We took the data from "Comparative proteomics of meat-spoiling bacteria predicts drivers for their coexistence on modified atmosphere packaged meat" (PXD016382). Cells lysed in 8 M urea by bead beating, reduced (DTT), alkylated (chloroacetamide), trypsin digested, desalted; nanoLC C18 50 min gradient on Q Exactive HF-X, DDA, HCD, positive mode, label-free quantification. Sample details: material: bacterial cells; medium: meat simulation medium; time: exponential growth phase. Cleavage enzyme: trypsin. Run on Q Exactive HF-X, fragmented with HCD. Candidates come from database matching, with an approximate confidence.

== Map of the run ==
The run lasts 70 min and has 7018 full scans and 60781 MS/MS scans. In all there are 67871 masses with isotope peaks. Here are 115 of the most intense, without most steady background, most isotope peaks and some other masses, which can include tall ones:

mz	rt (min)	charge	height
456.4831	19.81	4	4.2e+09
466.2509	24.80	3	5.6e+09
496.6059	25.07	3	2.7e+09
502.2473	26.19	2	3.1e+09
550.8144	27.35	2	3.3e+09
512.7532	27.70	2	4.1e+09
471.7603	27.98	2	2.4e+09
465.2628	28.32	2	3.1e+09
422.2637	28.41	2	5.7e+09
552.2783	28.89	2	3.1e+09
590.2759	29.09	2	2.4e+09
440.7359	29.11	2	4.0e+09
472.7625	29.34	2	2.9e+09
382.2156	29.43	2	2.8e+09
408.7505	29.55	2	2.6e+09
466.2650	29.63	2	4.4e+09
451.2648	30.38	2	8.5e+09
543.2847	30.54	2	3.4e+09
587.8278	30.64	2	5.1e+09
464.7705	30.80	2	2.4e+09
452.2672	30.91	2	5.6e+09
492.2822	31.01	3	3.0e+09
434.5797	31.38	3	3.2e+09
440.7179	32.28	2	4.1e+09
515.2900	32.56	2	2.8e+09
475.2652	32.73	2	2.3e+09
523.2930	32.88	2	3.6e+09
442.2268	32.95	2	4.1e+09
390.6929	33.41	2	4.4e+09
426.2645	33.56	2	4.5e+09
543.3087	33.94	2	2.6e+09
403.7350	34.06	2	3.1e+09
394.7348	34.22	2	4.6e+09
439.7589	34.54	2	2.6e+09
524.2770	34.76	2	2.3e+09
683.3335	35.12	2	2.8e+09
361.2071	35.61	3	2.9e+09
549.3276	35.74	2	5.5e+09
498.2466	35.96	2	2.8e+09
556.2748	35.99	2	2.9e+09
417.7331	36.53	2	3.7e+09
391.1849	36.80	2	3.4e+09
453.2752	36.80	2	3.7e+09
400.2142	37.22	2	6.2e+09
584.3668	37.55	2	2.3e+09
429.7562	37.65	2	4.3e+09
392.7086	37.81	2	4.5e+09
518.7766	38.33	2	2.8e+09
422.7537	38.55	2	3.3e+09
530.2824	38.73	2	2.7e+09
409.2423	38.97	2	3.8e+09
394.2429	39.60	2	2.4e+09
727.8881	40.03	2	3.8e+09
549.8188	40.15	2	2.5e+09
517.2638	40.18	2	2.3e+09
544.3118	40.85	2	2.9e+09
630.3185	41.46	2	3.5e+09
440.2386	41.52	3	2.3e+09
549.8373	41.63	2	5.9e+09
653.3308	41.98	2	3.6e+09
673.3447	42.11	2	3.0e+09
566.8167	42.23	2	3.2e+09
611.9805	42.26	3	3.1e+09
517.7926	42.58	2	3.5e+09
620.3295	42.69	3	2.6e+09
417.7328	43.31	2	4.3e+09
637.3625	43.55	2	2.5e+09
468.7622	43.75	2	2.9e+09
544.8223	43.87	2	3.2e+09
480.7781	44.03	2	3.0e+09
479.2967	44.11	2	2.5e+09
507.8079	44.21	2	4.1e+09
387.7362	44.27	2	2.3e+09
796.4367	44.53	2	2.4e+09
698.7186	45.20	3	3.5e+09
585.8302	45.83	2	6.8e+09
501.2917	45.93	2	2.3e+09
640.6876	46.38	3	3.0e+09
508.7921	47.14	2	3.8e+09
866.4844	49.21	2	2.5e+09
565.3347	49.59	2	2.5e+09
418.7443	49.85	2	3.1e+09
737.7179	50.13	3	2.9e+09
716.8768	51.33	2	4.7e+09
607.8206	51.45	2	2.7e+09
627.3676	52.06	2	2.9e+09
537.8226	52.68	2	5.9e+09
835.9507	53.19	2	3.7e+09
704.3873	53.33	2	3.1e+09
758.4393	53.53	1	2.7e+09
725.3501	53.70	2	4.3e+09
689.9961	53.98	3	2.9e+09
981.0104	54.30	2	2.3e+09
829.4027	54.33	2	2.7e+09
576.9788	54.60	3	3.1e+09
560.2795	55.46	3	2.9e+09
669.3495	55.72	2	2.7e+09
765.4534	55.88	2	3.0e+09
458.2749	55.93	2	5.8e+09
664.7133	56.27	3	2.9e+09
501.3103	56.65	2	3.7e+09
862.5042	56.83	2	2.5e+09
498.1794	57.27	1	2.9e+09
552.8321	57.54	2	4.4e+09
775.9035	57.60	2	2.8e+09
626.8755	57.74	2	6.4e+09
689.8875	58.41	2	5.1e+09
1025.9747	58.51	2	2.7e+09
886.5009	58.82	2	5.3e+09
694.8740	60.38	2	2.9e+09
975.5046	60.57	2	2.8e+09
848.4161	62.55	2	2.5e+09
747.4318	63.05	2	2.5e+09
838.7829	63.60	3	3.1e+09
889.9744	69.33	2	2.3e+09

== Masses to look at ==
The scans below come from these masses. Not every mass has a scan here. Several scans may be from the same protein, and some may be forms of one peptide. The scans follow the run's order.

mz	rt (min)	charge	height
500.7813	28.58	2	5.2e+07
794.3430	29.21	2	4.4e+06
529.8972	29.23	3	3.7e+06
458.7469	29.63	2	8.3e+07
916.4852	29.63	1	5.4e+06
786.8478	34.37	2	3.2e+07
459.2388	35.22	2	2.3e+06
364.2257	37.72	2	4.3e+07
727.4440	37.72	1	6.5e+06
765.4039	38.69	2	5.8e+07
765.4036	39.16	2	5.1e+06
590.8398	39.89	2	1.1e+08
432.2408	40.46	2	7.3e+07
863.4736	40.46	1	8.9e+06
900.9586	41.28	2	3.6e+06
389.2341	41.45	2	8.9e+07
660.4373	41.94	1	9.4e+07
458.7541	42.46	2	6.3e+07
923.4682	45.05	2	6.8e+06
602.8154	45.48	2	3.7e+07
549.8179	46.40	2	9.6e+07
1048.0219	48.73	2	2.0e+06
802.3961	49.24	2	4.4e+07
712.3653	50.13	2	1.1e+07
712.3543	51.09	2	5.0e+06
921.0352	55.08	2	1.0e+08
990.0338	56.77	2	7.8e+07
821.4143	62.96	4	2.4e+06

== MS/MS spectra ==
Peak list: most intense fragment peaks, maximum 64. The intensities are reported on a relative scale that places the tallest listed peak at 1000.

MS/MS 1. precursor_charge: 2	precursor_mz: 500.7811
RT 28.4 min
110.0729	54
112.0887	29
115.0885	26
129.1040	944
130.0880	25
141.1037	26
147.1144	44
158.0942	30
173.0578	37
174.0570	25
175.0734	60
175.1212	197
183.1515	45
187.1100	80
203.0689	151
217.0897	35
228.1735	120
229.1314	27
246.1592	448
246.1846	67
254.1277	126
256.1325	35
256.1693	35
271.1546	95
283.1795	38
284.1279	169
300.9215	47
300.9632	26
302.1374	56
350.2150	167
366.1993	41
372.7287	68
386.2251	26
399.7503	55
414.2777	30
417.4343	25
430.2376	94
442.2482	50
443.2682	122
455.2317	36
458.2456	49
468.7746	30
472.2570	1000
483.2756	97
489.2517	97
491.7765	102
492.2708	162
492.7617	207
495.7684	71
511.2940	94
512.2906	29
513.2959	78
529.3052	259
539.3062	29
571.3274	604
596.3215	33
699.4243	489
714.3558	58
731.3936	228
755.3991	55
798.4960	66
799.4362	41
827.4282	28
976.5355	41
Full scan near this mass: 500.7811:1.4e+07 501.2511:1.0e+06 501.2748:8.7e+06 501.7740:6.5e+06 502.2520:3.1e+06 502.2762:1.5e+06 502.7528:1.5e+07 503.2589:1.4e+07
Annotation:
- 175.1212: y(1)
- 246.1592: y(2)
- 472.2570: y(4)
- 571.3274: y(5)
- 699.4243: y(6)
- 350.2150: y(6)^2+
- 798.4960: y(7)
- 399.7503: y(7)^2+
- 443.2682: y(8)^2+
- 203.0689: b(2)
- 302.1374: b(3)
- 430.2376: b(4)
- 529.3052: b(5)
- 755.3991: b(7)
- 158.0942: y(1)-NH3
- 229.1314: y(2)-NH3
- 455.2317: y(4)-NH3
- 284.1279: b(3)-H2O
- 511.2940: b(5)-H2O
- 175.0734: a(2)
- 491.7765: precursor-H2O^2+
- 492.2708: precursor-NH3^2+
- 187.1100: internal SV
- 228.1735: internal VK
- 414.2777: internal SVKV
- 112.0887: imm(R-NH3)
Top hit: DSVKVPEAR
ID confidence: very strong

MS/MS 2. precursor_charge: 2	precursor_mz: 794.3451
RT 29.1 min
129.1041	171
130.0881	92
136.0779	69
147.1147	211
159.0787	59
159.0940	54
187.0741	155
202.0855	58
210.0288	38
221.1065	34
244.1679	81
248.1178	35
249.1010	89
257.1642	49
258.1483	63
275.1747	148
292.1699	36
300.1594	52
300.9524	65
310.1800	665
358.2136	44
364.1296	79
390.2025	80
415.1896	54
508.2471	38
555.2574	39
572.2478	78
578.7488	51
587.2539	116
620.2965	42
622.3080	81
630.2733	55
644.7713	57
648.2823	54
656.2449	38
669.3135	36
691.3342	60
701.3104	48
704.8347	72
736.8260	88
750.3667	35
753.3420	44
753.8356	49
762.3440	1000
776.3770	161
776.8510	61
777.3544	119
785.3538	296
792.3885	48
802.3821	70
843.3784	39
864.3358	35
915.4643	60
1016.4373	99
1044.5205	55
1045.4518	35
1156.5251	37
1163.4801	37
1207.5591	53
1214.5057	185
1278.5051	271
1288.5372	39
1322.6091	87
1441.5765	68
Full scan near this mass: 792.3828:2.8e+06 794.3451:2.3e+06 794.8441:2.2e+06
Annotation:
- 147.1147: y(1)
- 310.1800: y(2)
- 572.2478: y(4)
- 843.3784: y(6)
- 587.2539: y(9)^2+
- 1288.5372: y(10)
- 644.7713: y(10)^2+
- 701.3104: y(11)^2+
- 736.8260: y(12)^2+
- 187.0741: b(2)
- 300.1594: b(3)
- 415.1896: b(4)
- 1016.4373: b(9)
- 1163.4801: b(10)
- 1278.5051: b(11)
- 1441.5765: b(12)
- 129.1041: y(1)-H2O
- 130.0881: y(1)-NH3
- 292.1699: y(2)-H2O
- 508.2471: y(4)-CH4SO
- 555.2574: y(9)-CH4SO^2+
- 669.3135: y(11)-CH4SO^2+
- 704.8347: y(12)-CH4SO^2+
- 1214.5057: b(11)-CH4SO
- 159.0787: a(2)
- 762.3440: precursor-CH4SO^2+
- 136.0779: imm(Y)
Top hit: DALDQSDRDM(ox)DYK
ID confidence: very strong

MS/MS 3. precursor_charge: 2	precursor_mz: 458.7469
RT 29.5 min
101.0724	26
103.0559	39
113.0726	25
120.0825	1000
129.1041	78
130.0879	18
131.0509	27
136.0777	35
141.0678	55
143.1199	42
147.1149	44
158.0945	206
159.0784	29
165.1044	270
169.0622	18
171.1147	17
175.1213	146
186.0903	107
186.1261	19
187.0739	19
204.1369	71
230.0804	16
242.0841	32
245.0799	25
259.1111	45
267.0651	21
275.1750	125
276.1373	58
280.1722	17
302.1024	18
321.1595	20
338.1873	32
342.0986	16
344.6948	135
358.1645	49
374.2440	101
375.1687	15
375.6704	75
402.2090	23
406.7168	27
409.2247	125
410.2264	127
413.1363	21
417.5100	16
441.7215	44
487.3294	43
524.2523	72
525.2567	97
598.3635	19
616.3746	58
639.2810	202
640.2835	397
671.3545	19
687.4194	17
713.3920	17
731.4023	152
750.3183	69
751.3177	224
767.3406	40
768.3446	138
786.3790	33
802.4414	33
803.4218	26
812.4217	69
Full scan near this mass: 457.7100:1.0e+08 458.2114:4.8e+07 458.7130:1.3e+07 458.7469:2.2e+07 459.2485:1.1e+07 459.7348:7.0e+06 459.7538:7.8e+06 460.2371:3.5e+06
Annotation:
- 147.1149: y(1)
- 204.1369: y(2)
- 275.1750: y(3)
- 374.2440: y(4)
- 487.3294: y(5)
- 616.3746: y(6)
- 731.4023: y(7)
- 802.4414: y(8)
- 186.0903: b(2)
- 129.1041: y(1)-H2O
- 130.0879: y(1)-NH3
- 186.1261: y(2)-H2O
- 598.3635: y(6)-H2O
- 713.3920: y(7)-H2O
- 169.0622: b(2)-NH3
- 413.1363: b(4)-NH3
- 158.0945: a(2)
Top hit: NADEIVAGK
ID confidence: very strong
Apparently also in the isolation window: FQDDAYR, 2+, precursor 457.71. Ions: y(1) 175.1213, b(2) 276.1373, y(2) 338.1873, y(3) 409.2247, y(4) 524.2523, y(5) 639.2810, y(6) 767.3406

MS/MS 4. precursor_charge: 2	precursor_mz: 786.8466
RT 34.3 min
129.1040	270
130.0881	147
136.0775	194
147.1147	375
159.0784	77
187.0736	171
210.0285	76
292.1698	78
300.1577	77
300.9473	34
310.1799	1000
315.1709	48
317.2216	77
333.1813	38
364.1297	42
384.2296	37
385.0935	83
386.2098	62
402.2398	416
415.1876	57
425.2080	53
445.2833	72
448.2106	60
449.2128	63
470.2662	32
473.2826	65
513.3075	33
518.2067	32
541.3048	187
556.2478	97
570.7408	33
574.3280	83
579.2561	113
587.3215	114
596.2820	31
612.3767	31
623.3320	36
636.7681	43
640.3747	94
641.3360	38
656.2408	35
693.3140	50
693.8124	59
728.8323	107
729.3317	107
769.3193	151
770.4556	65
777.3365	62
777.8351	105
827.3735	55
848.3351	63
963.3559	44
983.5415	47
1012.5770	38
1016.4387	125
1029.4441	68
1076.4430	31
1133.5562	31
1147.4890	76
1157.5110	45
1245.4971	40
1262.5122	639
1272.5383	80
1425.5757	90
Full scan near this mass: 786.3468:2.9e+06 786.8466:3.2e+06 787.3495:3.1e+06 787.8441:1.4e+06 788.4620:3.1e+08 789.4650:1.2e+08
Annotation:
- 147.1147: y(1)
- 310.1799: y(2)
- 425.2080: y(3)
- 556.2478: y(4)
- 1029.4441: y(8)
- 1157.5110: y(9)
- 579.2561: y(9)^2+
- 1272.5383: y(10)
- 636.7681: y(10)^2+
- 693.3140: y(11)^2+
- 728.8323: y(12)^2+
- 187.0736: b(2)
- 300.1577: b(3)
- 415.1876: b(4)
- 1016.4387: b(9)
- 1147.4890: b(10)
- 1262.5122: b(11)
- 1425.5757: b(12)
- 129.1040: y(1)-H2O
- 130.0881: y(1)-NH3
- 292.1698: y(2)-H2O
- 570.7408: y(9)-NH3^2+
- 159.0784: a(2)
- 777.3365: precursor-H2O^2+
- 777.8351: precursor-NH3^2+
- 518.2067: internal DRDM
- 136.0775: imm(Y)
- 693.8124: y(11)^2+ 13C
- 729.3317: y(12)^2+ 13C
Top hit: DALDQSDRDMDYK picked at isotope +1
ID confidence: very strong

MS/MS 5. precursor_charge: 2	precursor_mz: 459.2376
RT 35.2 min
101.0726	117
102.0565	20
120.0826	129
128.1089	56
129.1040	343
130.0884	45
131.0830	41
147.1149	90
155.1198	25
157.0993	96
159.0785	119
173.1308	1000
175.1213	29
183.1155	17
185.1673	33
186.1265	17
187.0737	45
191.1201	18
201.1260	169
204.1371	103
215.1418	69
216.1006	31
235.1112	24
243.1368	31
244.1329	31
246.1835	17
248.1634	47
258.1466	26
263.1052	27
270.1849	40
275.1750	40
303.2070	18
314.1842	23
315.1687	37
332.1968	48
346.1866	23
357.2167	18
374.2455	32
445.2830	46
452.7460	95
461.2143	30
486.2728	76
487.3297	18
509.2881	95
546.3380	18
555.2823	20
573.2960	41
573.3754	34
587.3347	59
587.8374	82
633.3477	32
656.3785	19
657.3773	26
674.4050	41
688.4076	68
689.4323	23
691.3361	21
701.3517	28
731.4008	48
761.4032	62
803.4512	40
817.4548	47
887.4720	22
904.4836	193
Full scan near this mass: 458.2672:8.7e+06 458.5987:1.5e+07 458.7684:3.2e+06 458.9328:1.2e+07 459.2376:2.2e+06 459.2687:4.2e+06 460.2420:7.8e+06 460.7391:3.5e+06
Against scan 3, this peptide measures about 0.98 Da heavier. The peaks in common include that scan's y(1), y(2), y(3), y(4), y(5) and y(7). Moved by the same mass: that scan's b(2) to 187.0737.
Annotation:
- 147.1149: y(1)
- 204.1371: y(2)
- 275.1750: y(3)
- 374.2455: y(4)
- 487.3297: y(5)
- 731.4008: y(7)
- 187.0737: b(2)
- 129.1040: y(1)-H2O
- 130.0884: y(1)-NH3
- 186.1265: y(2)-H2O
- 258.1466: y(3)-NH3
- 357.2167: y(4)-NH3
- 159.0785: a(2)
- 102.0565: imm(E)
Top hit: N(deam)ADEIVAGK
ID confidence: strong

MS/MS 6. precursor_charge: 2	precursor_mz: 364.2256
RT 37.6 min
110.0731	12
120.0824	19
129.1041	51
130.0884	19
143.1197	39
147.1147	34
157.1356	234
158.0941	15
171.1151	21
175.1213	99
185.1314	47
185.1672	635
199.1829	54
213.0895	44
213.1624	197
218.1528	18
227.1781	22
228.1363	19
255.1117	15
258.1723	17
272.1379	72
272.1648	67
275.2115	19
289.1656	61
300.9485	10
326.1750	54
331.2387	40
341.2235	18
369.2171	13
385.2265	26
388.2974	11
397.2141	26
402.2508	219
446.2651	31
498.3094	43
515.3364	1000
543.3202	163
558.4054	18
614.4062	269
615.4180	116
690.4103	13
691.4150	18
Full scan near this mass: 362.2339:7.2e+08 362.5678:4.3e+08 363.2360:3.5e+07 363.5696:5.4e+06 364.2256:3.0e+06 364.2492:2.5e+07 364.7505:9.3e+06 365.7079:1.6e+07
Annotation:
- 147.1147: y(1)
- 218.1528: y(2)
- 331.2387: y(3)
- 446.2651: y(4)
- 543.3202: y(5)
- 272.1648: y(5)^2+
- 185.1314: b(2)
- 397.2141: b(4)
- 129.1041: y(1)-H2O
- 130.0884: y(1)-NH3
- 157.1356: a(2)
- 369.2171: a(4)
Top hit: AIPDLAK
ID confidence: strong

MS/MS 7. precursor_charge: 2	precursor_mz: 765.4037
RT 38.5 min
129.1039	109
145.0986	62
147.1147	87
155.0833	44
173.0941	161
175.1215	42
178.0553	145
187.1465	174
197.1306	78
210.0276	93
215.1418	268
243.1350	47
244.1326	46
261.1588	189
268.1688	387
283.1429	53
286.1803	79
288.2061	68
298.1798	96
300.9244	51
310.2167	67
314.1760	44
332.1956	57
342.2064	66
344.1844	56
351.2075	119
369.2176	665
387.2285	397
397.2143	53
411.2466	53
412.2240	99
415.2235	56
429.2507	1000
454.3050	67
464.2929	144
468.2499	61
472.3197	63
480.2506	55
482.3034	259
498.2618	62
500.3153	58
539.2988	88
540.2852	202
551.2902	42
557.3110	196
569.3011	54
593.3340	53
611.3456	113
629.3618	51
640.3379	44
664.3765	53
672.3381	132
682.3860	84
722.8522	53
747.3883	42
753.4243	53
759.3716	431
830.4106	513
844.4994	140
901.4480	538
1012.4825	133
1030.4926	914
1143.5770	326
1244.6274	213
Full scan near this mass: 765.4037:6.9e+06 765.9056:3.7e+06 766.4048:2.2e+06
Annotation:
- 147.1147: y(1)
- 261.1588: y(2)
- 332.1956: y(3)
- 429.2507: y(4)
- 557.3110: y(5)
- 672.3381: y(6)
- 759.3716: y(7)
- 830.4106: y(8)
- 901.4480: y(9)
- 1030.4926: y(10)
- 1143.5770: y(11)
- 1244.6274: y(12)
- 173.0941: b(2)
- 286.1803: b(3)
- 387.2285: b(4)
- 500.3153: b(5)
- 629.3618: b(6)
- 129.1039: y(1)-H2O
- 244.1326: y(2)-NH3
- 412.2240: y(4)-NH3
- 540.2852: y(5)-NH3
- 1012.4825: y(10)-H2O
- 155.0833: b(2)-H2O
- 268.1688: b(3)-H2O
- 369.2176: b(4)-H2O
- 482.3034: b(5)-H2O
- 611.3456: b(6)-H2O
- 682.3860: b(7)-H2O
- 753.4243: b(8)-H2O
- 145.0986: a(2)
- 472.3197: a(5)
- 187.1465: internal TL-CO
- 197.1306: internal TL-H2O
- 215.1418: internal TL
- 243.1350: internal IE
- 283.1429: internal PAN
- 314.1760: internal IEA
- 344.1844: internal TIE
- 415.2235: internal TIEA
Top hit: ATLTIEAASDQPANK
ID confidence: very strong

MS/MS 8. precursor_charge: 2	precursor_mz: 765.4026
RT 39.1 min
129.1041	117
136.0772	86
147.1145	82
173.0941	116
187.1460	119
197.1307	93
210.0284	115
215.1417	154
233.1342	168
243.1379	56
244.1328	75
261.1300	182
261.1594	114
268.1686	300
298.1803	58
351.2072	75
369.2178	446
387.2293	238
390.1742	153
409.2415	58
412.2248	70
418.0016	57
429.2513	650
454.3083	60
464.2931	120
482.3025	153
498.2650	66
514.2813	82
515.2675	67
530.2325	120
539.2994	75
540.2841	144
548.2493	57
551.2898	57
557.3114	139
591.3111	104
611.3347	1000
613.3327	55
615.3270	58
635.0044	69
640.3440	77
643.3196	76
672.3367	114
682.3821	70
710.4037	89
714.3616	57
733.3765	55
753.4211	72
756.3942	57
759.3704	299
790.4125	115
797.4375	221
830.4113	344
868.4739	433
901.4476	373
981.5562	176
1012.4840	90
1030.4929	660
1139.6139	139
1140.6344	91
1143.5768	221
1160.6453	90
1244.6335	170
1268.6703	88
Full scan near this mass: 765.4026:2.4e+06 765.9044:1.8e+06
The same precursor as scan 7. The peaks in common include scan 7's y(5), y(6), y(7), y(8), y(9), y(10), y(11) and y(12).
Annotation:
- 147.1145: y(1)
- 261.1594: y(2)
- 429.2513: y(4)
- 557.3114: y(5)
- 672.3367: y(6)
- 759.3704: y(7)
- 830.4113: y(8)
- 901.4476: y(9)
- 1030.4929: y(10)
- 1143.5768: y(11)
- 1244.6335: y(12)
- 173.0941: b(2)
- 387.2293: b(4)
- 129.1041: y(1)-H2O
- 244.1328: y(2)-NH3
- 412.2248: y(4)-NH3
- 540.2841: y(5)-NH3
- 1012.4840: y(10)-H2O
- 268.1686: b(3)-H2O
- 369.2178: b(4)-H2O
- 482.3025: b(5)-H2O
- 682.3821: b(7)-H2O
- 753.4211: b(8)-H2O
- 756.3942: precursor-H2O^2+
- 187.1460: internal TL-CO
- 197.1307: internal TL-H2O
- 215.1417: internal TL
- 243.1379: internal IE
Top hit: ATLTIEAASDQPANK
ID confidence: very strong

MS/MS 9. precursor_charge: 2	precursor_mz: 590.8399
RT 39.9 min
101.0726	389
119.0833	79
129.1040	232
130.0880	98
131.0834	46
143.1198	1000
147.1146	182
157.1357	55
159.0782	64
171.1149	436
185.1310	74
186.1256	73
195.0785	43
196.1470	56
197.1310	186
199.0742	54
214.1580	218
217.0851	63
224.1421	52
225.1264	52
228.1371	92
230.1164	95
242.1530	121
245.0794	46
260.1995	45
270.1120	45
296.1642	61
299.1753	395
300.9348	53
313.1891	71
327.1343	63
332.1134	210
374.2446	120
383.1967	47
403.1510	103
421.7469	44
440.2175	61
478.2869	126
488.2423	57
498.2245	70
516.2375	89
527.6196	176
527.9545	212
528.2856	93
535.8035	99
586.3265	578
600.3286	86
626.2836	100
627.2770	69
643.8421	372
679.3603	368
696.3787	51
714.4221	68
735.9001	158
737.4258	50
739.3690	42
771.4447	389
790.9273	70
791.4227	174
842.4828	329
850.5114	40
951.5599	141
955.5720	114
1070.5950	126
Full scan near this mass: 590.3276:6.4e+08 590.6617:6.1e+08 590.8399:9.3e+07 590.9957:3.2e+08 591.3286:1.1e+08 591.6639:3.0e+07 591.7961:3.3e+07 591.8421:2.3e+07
Annotation:
- 147.1146: y(1)
- 737.4258: y(6)
- 850.5114: y(7)
- 951.5599: y(8)
- 230.1164: b(2)
- 129.1040: y(1)-H2O
- 130.0880: y(1)-NH3
- 101.0726: imm(Q)
Top hit: TQTLTYQVVK
ID confidence: strong
Apparently also in the isolation window: AVQLASEDLAGKPDNIK, 3+, precursor 590.33. Ions: b(2) 171.1149, y(2) 260.1995, b(3) 299.1753, y(3) 374.2446, y(5) 586.3265, y(6) 714.4221, y(7) 771.4447, y(8) 842.4828, y(9) 955.5720, y(10) 1070.5950

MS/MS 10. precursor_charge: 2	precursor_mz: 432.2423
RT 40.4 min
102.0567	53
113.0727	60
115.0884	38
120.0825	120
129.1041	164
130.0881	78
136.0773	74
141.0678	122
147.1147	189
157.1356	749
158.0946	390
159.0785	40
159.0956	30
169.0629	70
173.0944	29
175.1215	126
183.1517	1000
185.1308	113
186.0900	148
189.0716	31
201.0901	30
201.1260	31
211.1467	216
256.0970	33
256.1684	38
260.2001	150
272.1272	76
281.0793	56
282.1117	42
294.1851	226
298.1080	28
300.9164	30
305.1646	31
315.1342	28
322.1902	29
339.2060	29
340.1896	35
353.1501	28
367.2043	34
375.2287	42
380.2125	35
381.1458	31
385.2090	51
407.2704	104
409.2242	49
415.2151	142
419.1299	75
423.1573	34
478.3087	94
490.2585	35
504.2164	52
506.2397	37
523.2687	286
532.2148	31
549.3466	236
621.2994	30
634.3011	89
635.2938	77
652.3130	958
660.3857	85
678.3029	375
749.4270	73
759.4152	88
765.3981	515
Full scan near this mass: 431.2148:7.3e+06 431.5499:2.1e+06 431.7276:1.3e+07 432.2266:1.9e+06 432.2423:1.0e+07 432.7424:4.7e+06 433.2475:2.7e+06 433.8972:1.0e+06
Annotation:
- 147.1147: y(1)
- 294.1851: y(2)
- 407.2704: y(3)
- 478.3087: y(4)
- 549.3466: y(5)
- 749.4270: y(7)
- 186.0900: b(2)
- 315.1342: b(3)
- 129.1041: y(1)-H2O
- 130.0881: y(1)-NH3
- 660.3857: y(6)-H2O
- 169.0629: b(2)-NH3
- 298.1080: b(3)-NH3
- 158.0946: a(2)
- 256.1684: internal AAL
- 272.1272: internal AEA
- 102.0567: imm(E)
- 120.0825: imm(F)
- 159.0956: a(2) 13C
Top hit: NAEAALFK
ID confidence: very strong

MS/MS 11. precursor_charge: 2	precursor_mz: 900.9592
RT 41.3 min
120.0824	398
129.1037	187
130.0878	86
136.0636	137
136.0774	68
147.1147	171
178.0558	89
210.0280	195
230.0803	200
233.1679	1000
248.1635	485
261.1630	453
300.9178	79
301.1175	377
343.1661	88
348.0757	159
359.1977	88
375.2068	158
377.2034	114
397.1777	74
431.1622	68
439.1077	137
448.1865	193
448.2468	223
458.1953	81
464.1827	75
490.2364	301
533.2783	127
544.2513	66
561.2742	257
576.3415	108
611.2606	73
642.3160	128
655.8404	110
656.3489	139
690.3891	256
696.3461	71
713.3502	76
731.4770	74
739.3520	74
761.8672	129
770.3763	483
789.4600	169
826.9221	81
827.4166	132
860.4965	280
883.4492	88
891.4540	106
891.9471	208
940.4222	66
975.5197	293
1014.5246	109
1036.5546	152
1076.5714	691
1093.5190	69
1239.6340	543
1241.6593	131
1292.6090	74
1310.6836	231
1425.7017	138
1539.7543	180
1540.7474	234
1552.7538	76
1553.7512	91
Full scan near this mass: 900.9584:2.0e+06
Annotation:
- 147.1147: y(1)
- 248.1635: y(2)
- 377.2034: y(3)
- 448.2468: y(4)
- 576.3415: y(5)
- 690.3891: y(6)
- 789.4600: y(7)
- 860.4965: y(8)
- 975.5197: y(9)
- 1076.5714: y(10)
- 1239.6340: y(11)
- 1310.6836: y(12)
- 655.8404: y(12)^2+
- 1425.7017: y(13)
- 713.3502: y(13)^2+
- 1539.7543: y(14)
- 770.3763: y(14)^2+
- 826.9221: y(15)^2+
- 261.1630: b(2)
- 375.2068: b(3)
- 490.2364: b(4)
- 561.2742: b(5)
- 940.4222: b(8)
- 1552.7538: b(14)
- 129.1037: y(1)-H2O
- 130.0878: y(1)-NH3
- 359.1977: y(3)-H2O
- 761.8672: y(14)-NH3^2+
- 544.2513: b(5)-NH3
- 233.1679: a(2)
- 533.2783: a(5)
- 891.4540: precursor-H2O^2+
- 891.9471: precursor-NH3^2+
- 230.0803: internal ND
- 301.1175: internal NDA
- 343.1661: internal IND
- 464.1827: internal NDAY
- 120.0824: imm(F)
- 136.0774: imm(Y)
- 827.4166: y(15)^2+ 13C
- 1540.7474: y(14) 13C
- 1553.7512: b(14) 13C
Top hit: FINDAYTDAVNKAETK picked at isotope +1
ID confidence: very strong

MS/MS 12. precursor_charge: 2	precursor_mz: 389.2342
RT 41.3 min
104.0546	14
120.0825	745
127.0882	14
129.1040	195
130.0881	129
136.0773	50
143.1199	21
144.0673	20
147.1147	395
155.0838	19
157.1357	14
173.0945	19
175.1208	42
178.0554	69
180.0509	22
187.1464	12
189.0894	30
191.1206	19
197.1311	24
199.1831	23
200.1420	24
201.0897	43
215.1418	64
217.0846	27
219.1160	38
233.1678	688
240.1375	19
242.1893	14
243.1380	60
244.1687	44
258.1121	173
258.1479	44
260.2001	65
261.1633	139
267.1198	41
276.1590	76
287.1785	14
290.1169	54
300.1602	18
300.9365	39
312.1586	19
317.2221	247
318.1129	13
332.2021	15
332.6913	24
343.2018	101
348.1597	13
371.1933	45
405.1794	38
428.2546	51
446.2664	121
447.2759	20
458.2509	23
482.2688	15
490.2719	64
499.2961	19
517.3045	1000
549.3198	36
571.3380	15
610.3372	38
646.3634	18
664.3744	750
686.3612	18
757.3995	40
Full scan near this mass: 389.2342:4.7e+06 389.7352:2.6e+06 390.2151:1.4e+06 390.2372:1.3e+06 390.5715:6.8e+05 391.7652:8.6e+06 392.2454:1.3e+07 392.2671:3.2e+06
Annotation:
- 147.1147: y(1)
- 260.2001: y(2)
- 317.2221: y(3)
- 446.2664: y(4)
- 517.3045: y(5)
- 664.3744: y(6)
- 332.6913: y(6)^2+
- 261.1633: b(2)
- 332.2021: b(3)
- 129.1040: y(1)-H2O
- 130.0881: y(1)-NH3
- 242.1893: y(2)-H2O
- 428.2546: y(4)-H2O
- 499.2961: y(5)-H2O
- 646.3634: y(6)-H2O
- 233.1678: a(2)
- 173.0945: internal AE-CO
- 191.1206: internal FA-CO
- 201.0897: internal AE
- 219.1160: internal FA
- 258.1121: internal AEG
- 300.1602: internal EGL
- 348.1597: internal FAE
- 405.1794: internal FAEG
- 120.0825: imm(F)
Top hit: LFAEGLK
ID confidence: strong

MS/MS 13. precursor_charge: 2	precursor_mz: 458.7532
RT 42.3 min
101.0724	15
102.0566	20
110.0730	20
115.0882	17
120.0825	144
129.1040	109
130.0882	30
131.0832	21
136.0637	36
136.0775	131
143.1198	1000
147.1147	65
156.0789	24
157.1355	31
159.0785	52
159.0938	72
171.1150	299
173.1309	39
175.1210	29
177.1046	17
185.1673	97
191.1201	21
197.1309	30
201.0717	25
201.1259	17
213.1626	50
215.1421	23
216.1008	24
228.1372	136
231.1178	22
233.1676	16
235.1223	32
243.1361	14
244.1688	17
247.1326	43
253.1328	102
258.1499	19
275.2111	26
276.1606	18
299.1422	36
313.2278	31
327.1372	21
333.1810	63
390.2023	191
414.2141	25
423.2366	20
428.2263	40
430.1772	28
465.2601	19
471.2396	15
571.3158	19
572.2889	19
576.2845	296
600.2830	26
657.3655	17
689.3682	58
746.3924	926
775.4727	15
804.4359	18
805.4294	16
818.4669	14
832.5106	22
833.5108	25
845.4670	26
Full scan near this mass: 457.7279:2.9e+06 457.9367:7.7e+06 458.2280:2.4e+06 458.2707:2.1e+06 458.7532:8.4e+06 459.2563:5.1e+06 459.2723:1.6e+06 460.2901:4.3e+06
Annotation:
- 147.1147: y(1)
- 276.1606: y(2)
- 333.1810: y(3)
- 390.2023: y(4)
- 576.2845: y(5)
- 689.3682: y(6)
- 746.3924: y(7)
- 845.4670: y(8)
- 423.2366: y(8)^2+
- 171.1150: b(2)
- 228.1372: b(3)
- 129.1040: y(1)-H2O
- 130.0882: y(1)-NH3
- 258.1499: y(2)-H2O
- 143.1198: a(2)
- 430.1772: internal WGGE
- 102.0566: imm(E)
- 159.0938: imm(W)
Top hit: AVGLWGGEK
ID confidence: very strong

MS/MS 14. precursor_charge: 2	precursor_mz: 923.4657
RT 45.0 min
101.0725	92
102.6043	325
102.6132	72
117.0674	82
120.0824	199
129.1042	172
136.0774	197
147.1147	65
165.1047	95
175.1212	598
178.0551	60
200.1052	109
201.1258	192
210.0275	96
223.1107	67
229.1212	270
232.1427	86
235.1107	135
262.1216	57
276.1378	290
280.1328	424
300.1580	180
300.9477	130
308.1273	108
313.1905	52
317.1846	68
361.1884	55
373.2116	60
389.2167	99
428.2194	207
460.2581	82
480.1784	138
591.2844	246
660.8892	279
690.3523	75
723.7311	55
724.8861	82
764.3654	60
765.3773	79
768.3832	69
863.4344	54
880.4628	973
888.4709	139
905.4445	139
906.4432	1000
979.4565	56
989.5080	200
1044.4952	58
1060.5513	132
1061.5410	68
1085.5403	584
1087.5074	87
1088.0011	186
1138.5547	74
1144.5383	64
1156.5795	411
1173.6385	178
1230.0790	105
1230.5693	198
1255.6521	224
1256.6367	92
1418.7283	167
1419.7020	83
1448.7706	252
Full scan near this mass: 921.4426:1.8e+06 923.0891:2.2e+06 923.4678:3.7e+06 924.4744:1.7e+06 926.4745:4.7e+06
Annotation:
- 147.1147: y(1)
- 1085.5403: y(9)
- 1156.5795: y(10)
- 1255.6521: y(11)
- 229.1212: b(2)
- 300.1580: b(3)
- 428.2194: b(4)
- 591.2844: b(5)
- 690.3523: b(6)
- 129.1042: y(1)-H2O
- 765.3773: y(13)-NH3^2+
- 201.1258: a(2)
- 313.1905: internal LAQ
- 101.0725: imm(Q)
- 136.0774: imm(Y)
Top hit: DLAQYVAPGYTYDKNK
ID confidence: very strong

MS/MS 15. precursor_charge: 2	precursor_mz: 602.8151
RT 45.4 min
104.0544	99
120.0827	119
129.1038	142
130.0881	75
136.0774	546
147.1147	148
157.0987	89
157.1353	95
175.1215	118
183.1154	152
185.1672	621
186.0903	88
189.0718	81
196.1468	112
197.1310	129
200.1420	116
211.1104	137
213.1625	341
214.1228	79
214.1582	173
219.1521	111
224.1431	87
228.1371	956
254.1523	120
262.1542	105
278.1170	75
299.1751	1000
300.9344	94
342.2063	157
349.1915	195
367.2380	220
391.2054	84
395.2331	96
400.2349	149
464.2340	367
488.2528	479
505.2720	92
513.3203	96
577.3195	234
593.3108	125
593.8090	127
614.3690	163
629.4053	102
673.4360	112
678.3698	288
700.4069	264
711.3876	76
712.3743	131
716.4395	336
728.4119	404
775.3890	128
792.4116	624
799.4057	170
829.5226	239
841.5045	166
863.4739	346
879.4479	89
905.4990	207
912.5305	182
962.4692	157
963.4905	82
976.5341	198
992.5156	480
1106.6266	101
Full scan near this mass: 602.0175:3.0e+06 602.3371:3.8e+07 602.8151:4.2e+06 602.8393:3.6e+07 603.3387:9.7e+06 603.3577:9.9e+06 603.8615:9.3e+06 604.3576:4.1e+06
Annotation:
- 147.1147: y(1)
- 395.2331: y(3)
- 712.3743: y(6)
- 799.4057: y(7)
- 962.4692: y(8)
- 129.1038: y(1)-H2O
- 130.0881: y(1)-NH3
- 391.2054: y(7)-H2O^2+
- 224.1431: b(2)-H2O
- 214.1582: a(2)
- 593.3108: precursor-H2O^2+
- 120.0827: imm(F)
- 136.0774: imm(Y)
- 593.8090: precursor-H2O^2+ 13C
Top hit: QLYSGPYTFK picked at isotope +1
ID confidence: strong

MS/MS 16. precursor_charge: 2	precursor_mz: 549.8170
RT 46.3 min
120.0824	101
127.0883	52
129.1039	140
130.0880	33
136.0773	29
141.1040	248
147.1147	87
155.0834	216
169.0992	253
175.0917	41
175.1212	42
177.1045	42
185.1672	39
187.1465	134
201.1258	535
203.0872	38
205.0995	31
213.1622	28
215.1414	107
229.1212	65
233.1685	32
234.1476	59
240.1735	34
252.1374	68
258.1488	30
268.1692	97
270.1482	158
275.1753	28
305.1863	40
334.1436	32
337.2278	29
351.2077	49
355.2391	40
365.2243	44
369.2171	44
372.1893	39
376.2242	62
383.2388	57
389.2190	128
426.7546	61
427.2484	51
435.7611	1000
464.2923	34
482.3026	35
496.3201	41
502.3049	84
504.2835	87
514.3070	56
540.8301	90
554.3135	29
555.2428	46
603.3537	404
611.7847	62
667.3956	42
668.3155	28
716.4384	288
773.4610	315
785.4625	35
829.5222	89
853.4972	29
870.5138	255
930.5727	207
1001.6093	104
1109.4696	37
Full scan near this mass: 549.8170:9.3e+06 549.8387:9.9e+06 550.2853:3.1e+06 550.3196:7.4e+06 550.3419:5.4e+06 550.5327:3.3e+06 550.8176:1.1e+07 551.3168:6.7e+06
Annotation:
- 147.1147: y(1)
- 275.1753: y(2)
- 389.2190: y(3)
- 502.3049: y(4)
- 603.3537: y(5)
- 716.4384: y(6)
- 773.4610: y(7)
- 870.5138: y(8)
- 435.7611: y(8)^2+
- 229.1212: b(2)
- 129.1039: y(1)-H2O
- 130.0880: y(1)-NH3
- 258.1488: y(2)-NH3
- 372.1893: y(3)-NH3
- 426.7546: y(8)-H2O^2+
- 427.2484: y(8)-NH3^2+
- 201.1258: a(2)
- 127.0883: internal PG-CO
- 155.0834: internal PG
- 187.1465: internal LT-CO
- 215.1414: internal LT
- 268.1692: internal LPG
- 369.2171: internal PGLT
- 482.3026: internal PGLTI
Top hit: DLPGLTINQK
ID confidence: very strong

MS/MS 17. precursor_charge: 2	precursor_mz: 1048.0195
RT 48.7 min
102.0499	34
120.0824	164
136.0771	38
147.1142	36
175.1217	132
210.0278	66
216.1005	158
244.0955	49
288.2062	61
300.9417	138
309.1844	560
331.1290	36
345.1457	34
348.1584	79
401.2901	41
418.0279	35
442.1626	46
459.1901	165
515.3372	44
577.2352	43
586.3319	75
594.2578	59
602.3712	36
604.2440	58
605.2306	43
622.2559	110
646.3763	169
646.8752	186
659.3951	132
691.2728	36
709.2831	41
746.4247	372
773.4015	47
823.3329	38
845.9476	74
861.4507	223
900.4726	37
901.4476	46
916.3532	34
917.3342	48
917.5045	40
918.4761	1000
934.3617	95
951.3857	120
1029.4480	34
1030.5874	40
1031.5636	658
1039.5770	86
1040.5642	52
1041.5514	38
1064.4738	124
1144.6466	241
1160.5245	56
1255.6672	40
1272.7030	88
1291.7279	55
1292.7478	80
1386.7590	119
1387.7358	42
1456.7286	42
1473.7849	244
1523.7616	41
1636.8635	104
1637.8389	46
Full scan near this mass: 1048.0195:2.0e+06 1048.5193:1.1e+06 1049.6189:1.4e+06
Annotation:
- 175.1217: y(1)
- 288.2062: y(2)
- 401.2901: y(3)
- 515.3372: y(4)
- 602.3712: y(5)
- 659.3951: y(6)
- 746.4247: y(7)
- 861.4507: y(8)
- 918.4761: y(9)
- 1031.5636: y(10)
- 1144.6466: y(11)
- 1272.7030: y(12)
- 1386.7590: y(13)
- 1473.7849: y(14)
- 1636.8635: y(15)
- 216.1005: b(2)
- 331.1290: b(3)
- 459.1901: b(4)
- 622.2559: b(5)
- 709.2831: b(6)
- 823.3329: b(7)
- 951.3857: b(8)
- 1064.4738: b(9)
- 900.4726: y(9)-H2O
- 901.4476: y(9)-NH3
- 1255.6672: y(12)-NH3
- 442.1626: b(4)-NH3
- 604.2440: b(5)-H2O
- 605.2306: b(5)-NH3
- 691.2728: b(6)-H2O
- 934.3617: b(8)-NH3
- 1160.5245: b(10)-NH3
- 594.2578: a(5)
- 244.0955: internal DQ
- 345.1457: internal TDQ
- 136.0771: imm(Y)
Top hit: NTDQYSNQIIGN(deam)SGSNLLR
ID confidence: very strong

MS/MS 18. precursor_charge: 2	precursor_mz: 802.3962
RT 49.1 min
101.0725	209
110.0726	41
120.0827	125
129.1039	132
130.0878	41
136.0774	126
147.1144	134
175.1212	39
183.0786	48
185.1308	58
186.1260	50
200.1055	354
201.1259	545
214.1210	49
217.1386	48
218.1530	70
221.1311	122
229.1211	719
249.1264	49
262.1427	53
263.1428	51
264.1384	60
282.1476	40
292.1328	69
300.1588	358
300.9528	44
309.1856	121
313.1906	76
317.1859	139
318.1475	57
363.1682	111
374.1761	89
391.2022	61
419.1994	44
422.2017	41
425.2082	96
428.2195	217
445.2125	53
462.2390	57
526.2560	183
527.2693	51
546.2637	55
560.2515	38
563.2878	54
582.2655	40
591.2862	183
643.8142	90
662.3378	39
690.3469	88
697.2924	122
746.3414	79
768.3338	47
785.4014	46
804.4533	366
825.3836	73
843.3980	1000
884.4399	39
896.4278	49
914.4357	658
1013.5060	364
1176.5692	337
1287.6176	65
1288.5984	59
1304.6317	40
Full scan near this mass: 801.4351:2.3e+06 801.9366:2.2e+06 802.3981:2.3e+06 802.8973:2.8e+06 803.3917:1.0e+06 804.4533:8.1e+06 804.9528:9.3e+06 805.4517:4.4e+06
Compared with scan 14, the neutral mass is about 242.14 Da lighter. Recurring here: that scan's b(2), b(3), b(4), b(5), b(6) and y(1). Moved by the same mass: that scan's y(9) to 843.3980 (y(7) here), y(10) to 914.4357 (y(8) here), y(11) to 1013.5060 (y(9) here).
Annotation:
- 147.1144: y(1)
- 262.1427: y(2)
- 425.2082: y(3)
- 526.2560: y(4)
- 746.3414: y(6)
- 843.3980: y(7)
- 422.2017: y(7)^2+
- 914.4357: y(8)
- 1013.5060: y(9)
- 1176.5692: y(10)
- 1304.6317: y(11)
- 229.1211: b(2)
- 300.1588: b(3)
- 428.2195: b(4)
- 591.2862: b(5)
- 690.3469: b(6)
- 129.1039: y(1)-H2O
- 130.0878: y(1)-NH3
- 825.3836: y(7)-H2O
- 896.4278: y(8)-H2O
- 643.8142: y(11)-H2O^2+
- 282.1476: b(3)-H2O
- 201.1259: a(2)
- 563.2878: a(5)
- 185.1308: internal LA
- 200.1055: internal AQ
- 263.1428: internal YV
- 264.1384: internal QY-CO
- 292.1328: internal QY
- 313.1906: internal LAQ
- 318.1475: internal PGY
- 363.1682: internal AQY
- 391.2022: internal QYV
- 419.1994: internal PGYT
- 462.2390: internal AQYV
- 582.2655: internal PGYTY
- 697.2924: internal PGYTYD
- 101.0725: imm(Q)
- 136.0774: imm(Y)
Top hit: DLAQYVAPGYTYDK
ID confidence: very strong

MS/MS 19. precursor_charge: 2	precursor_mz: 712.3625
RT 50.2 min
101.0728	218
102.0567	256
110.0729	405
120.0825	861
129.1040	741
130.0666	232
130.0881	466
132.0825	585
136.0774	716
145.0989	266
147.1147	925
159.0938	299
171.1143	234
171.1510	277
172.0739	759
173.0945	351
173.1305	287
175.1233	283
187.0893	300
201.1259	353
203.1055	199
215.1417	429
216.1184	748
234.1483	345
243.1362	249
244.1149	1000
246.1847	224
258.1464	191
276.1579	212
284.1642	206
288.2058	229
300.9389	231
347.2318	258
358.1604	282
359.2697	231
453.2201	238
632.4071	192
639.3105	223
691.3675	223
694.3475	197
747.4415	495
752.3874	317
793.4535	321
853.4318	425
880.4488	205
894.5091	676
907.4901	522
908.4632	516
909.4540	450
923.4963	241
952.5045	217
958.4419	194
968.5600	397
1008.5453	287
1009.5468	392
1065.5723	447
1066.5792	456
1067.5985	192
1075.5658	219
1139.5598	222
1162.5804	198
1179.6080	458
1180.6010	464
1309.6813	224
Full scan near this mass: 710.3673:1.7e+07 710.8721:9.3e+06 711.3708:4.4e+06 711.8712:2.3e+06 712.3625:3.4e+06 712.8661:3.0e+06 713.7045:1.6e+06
Annotation:
- 147.1147: y(1)
- 246.1847: y(2)
- 359.2697: y(3)
- 793.4535: y(7)
- 907.4901: y(8)
- 1008.5453: y(9)
- 1065.5723: y(10)
- 1179.6080: y(11)
- 244.1149: b(2)
- 358.1604: b(3)
- 129.1040: y(1)-H2O
- 130.0881: y(1)-NH3
- 1162.5804: y(11)-NH3
- 216.1184: a(2)
- 102.0567: imm(E)
- 120.0825: imm(F)
- 159.0938: imm(W)
- 1009.5468: y(9) 13C
- 1066.5792: y(10) 13C
- 1180.6010: y(11) 13C
Top hit: GWNGTNGTFELVK picked at isotope +1
ID confidence: strong

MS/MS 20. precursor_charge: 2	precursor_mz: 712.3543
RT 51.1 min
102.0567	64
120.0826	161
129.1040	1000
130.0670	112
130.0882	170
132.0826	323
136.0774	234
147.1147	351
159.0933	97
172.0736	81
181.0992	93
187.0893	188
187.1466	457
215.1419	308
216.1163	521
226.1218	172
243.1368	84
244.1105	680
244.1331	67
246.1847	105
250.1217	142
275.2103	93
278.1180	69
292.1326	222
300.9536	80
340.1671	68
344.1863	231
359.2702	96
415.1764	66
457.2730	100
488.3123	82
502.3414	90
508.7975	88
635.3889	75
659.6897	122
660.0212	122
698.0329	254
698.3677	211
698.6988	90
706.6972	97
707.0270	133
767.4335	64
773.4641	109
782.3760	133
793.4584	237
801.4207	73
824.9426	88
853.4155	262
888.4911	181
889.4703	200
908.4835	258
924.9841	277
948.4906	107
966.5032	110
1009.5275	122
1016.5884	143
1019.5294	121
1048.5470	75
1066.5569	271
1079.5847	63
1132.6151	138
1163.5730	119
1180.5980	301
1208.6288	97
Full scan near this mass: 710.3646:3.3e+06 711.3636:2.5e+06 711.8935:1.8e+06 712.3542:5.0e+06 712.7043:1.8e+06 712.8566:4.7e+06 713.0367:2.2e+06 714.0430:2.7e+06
Annotation:
- 147.1147: y(1)
- 246.1847: y(2)
- 359.2702: y(3)
- 488.3123: y(4)
- 635.3889: y(5)
- 793.4584: y(7)
- 908.4835: y(8)
- 1009.5275: y(9)
- 1066.5569: y(10)
- 1180.5980: y(11)
- 244.1105: b(2)
- 415.1764: b(4)
- 129.1040: y(1)-H2O
- 130.0882: y(1)-NH3
- 1048.5470: y(10)-H2O
- 1163.5730: y(11)-NH3
- 216.1163: a(2)
- 102.0567: imm(E)
- 120.0826: imm(F)
- 159.0933: imm(W)
Top hit: GWNGTN(deam)GTFELVK
ID confidence: very strong

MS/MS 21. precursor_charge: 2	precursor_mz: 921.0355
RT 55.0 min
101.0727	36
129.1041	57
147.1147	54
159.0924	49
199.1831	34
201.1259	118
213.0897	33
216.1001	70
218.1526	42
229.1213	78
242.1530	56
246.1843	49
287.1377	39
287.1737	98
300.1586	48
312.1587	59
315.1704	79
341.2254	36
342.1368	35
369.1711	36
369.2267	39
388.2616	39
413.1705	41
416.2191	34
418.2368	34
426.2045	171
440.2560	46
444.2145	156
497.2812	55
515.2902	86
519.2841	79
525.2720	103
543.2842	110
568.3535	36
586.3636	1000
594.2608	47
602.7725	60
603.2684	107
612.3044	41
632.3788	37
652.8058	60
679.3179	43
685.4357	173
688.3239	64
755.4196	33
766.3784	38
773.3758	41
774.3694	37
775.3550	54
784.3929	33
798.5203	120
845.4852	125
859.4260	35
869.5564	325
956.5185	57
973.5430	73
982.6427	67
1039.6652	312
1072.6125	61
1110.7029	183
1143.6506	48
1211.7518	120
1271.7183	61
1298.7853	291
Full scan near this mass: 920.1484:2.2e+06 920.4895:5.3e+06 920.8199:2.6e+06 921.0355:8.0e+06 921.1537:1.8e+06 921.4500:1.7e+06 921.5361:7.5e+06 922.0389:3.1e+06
Annotation:
- 147.1147: y(1)
- 218.1526: y(2)
- 388.2616: y(4)
- 586.3636: y(6)
- 685.4357: y(7)
- 798.5203: y(8)
- 869.5564: y(9)
- 982.6427: y(10)
- 1039.6652: y(11)
- 1110.7029: y(12)
- 1211.7518: y(13)
- 1298.7853: y(14)
- 229.1213: b(2)
- 444.2145: b(5)
- 543.2842: b(6)
- 859.4260: b(10)
- 129.1041: y(1)-H2O
- 568.3535: y(6)-H2O
- 312.1587: b(3)-H2O
- 426.2045: b(5)-H2O
- 525.2720: b(6)-H2O
- 612.3044: b(7)-H2O
- 784.3929: b(9)-H2O
- 201.1259: a(2)
- 416.2191: a(5)
- 515.2902: a(6)
- 216.1001: internal TGG
- 242.1530: internal AGI
- 315.1704: internal VTGG
- 440.2560: internal PTGLA
Top hit: EVTGGVSTAGIALVPTGLAK
ID confidence: very strong

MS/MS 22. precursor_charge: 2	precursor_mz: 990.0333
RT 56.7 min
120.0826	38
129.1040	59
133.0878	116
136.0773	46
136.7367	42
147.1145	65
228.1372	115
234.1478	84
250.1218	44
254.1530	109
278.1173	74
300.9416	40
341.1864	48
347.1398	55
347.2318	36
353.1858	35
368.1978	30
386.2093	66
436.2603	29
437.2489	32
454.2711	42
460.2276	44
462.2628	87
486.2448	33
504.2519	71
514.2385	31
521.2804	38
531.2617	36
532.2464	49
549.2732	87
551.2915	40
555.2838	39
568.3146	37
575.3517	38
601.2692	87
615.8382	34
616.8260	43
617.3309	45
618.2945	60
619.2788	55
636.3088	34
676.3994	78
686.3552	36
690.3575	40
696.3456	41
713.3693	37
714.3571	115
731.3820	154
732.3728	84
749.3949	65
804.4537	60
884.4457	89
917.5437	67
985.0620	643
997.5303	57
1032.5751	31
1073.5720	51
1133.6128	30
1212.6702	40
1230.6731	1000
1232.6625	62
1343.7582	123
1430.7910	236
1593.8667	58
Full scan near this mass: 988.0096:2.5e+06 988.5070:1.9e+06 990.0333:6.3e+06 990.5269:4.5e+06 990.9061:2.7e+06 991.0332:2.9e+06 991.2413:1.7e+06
Annotation:
- 147.1145: y(1)
- 234.1478: y(2)
- 347.2318: y(3)
- 462.2628: y(4)
- 575.3517: y(5)
- 676.3994: y(6)
- 804.4537: y(7)
- 917.5437: y(8)
- 1032.5751: y(9)
- 1133.6128: y(10)
- 1230.6731: y(11)
- 615.8382: y(11)^2+
- 1343.7582: y(12)
- 1430.7910: y(13)
- 1593.8667: y(14)
- 386.2093: b(4)
- 549.2732: b(5)
- 636.3088: b(6)
- 749.3949: b(7)
- 129.1040: y(1)-H2O
- 1212.6702: y(11)-H2O
- 254.1530: b(3)-H2O
- 368.1978: b(4)-H2O
- 531.2617: b(5)-H2O
- 532.2464: b(5)-NH3
- 618.2945: b(6)-H2O
- 619.2788: b(6)-NH3
- 731.3820: b(7)-H2O
- 732.3728: b(7)-NH3
- 521.2804: a(5)
- 228.1372: internal LN
- 250.1218: internal NY-CO
- 278.1173: internal NY
- 555.2838: internal PTDIQ
- 136.0773: imm(Y)
Top hit: GTLNYSLPTDIQTLDISK
ID confidence: very strong

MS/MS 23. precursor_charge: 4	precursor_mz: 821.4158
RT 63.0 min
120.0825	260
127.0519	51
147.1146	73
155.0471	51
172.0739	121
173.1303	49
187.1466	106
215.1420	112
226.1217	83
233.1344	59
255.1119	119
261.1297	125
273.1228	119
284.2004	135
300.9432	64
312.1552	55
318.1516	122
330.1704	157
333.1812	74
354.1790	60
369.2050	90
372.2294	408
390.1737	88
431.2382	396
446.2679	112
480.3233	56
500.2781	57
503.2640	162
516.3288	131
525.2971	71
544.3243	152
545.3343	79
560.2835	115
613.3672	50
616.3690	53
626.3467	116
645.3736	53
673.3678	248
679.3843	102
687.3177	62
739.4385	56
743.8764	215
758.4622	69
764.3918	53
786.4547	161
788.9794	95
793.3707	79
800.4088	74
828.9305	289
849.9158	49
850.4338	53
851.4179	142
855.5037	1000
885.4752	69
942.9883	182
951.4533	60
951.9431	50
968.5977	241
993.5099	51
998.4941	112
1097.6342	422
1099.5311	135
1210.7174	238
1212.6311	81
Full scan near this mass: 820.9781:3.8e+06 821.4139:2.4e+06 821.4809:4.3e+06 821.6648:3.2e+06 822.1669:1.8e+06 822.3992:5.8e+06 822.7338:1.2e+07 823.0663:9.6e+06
Annotation:
- 147.1146: y(1)
- 372.2294: y(3)
- 503.2640: y(4)
- 764.3918: y(6)
- 851.4179: y(7)
- 998.4941: y(8)
- 1099.5311: y(9)
- 1212.6311: y(10)
- 172.0739: b(2)
- 273.1228: b(3)
- 800.4088: y(13)-H2O^2+
- 155.0471: b(2)-NH3
- 255.1119: b(3)-H2O
- 354.1790: b(4)-H2O
- 120.0825: imm(F)
Top hit: GNTVTFNLAHPMPHFEYLLTFSNFMPQK picked at isotope +1
ID confidence: strong

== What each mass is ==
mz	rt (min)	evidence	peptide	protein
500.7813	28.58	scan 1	DSVKVPEAR	Peptide ABC transporter substrate-binding protein (A0ABS7V110)
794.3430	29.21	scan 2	DALDQSDRDM(ox)DYK	Peptide ABC transporter substrate-binding protein (A0ABS7V110)
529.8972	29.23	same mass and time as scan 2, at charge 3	DALDQSDRDM(ox)DYK	Peptide ABC transporter substrate-binding protein (A0ABS7V110)
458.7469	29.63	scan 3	NADEIVAGK	Peptide ABC transporter substrate-binding protein (A0ABS7V110)
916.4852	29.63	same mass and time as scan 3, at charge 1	NADEIVAGK	Peptide ABC transporter substrate-binding protein (A0ABS7V110)
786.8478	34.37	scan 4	DALDQSDRDMDYK picked at isotope +1	Peptide ABC transporter substrate-binding protein (A0ABS7V110)
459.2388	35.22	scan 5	N(deam)ADEIVAGK	Peptide ABC transporter substrate-binding protein (A0ABS7V110)
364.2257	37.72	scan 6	AIPDLAK	Peptide ABC transporter substrate-binding protein (A0ABS7V110)
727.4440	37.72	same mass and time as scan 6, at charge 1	AIPDLAK	Peptide ABC transporter substrate-binding protein (A0ABS7V110)
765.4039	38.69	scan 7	ATLTIEAASDQPANK	Peptide ABC transporter substrate-binding protein (A0ABS7V110)
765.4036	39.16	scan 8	ATLTIEAASDQPANK	Peptide ABC transporter substrate-binding protein (A0ABS7V110)
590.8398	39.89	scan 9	TQTLTYQVVK	Peptide ABC transporter substrate-binding protein (A0ABS7V110)
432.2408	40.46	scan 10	NAEAALFK	Peptide ABC transporter substrate-binding protein (A0ABS7V110)
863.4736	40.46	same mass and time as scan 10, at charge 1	NAEAALFK	Peptide ABC transporter substrate-binding protein (A0ABS7V110)
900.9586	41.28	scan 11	FINDAYTDAVNKAETK picked at isotope +1	Peptide ABC transporter substrate-binding protein (A0ABS7V110)
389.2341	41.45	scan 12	LFAEGLK	Peptide ABC transporter substrate-binding protein (A0ABS7V110)
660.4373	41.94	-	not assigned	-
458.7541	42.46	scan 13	AVGLWGGEK	Peptide ABC transporter substrate-binding protein (A0ABS7V110)
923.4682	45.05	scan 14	DLAQYVAPGYTYDKNK	Peptide ABC transporter substrate-binding protein (A0ABS7V110)
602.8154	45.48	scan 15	QLYSGPYTFK picked at isotope +1	Peptide ABC transporter substrate-binding protein (A0ABS7V110)
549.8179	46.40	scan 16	DLPGLTINQK	Peptide ABC transporter substrate-binding protein (A0ABS7V110)
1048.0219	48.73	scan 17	NTDQYSNQIIGN(deam)SGSNLLR	Peptide ABC transporter substrate-binding protein (A0ABS7V110)
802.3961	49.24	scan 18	DLAQYVAPGYTYDK	Peptide ABC transporter substrate-binding protein (A0ABS7V110)
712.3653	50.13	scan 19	GWNGTNGTFELVK picked at isotope +1	Peptide ABC transporter substrate-binding protein (A0ABS7V110)
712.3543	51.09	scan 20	GWNGTN(deam)GTFELVK	Peptide ABC transporter substrate-binding protein (A0ABS7V110)
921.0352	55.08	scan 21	EVTGGVSTAGIALVPTGLAK	Peptide ABC transporter substrate-binding protein (A0ABS7V110)
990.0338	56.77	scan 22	GTLNYSLPTDIQTLDISK	Peptide ABC transporter substrate-binding protein (A0ABS7V110)
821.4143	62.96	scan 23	GNTVTFNLAHPMPHFEYLLTFSNFMPQK picked at isotope +1	Peptide ABC transporter substrate-binding protein (A0ABS7V110)

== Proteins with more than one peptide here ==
- Scans 1, 2, 3, 4, 5, 6, 7, 8, 9, 10, 11, 12, 13, 14, 15, 16, 17, 18, 19, 20, 21, 22 and 23: 19 peptides of Peptide ABC transporter substrate-binding protein (KIJ07_01285, A0ABS7V110). These scans cover residues 23-31, 36-72, 79-85, 142-150, 162-189, 207-229, 241-250, 283-291, 327-346, 352-367, 371-377, 384-398, 411-420 and 468-504 of its 544 residues.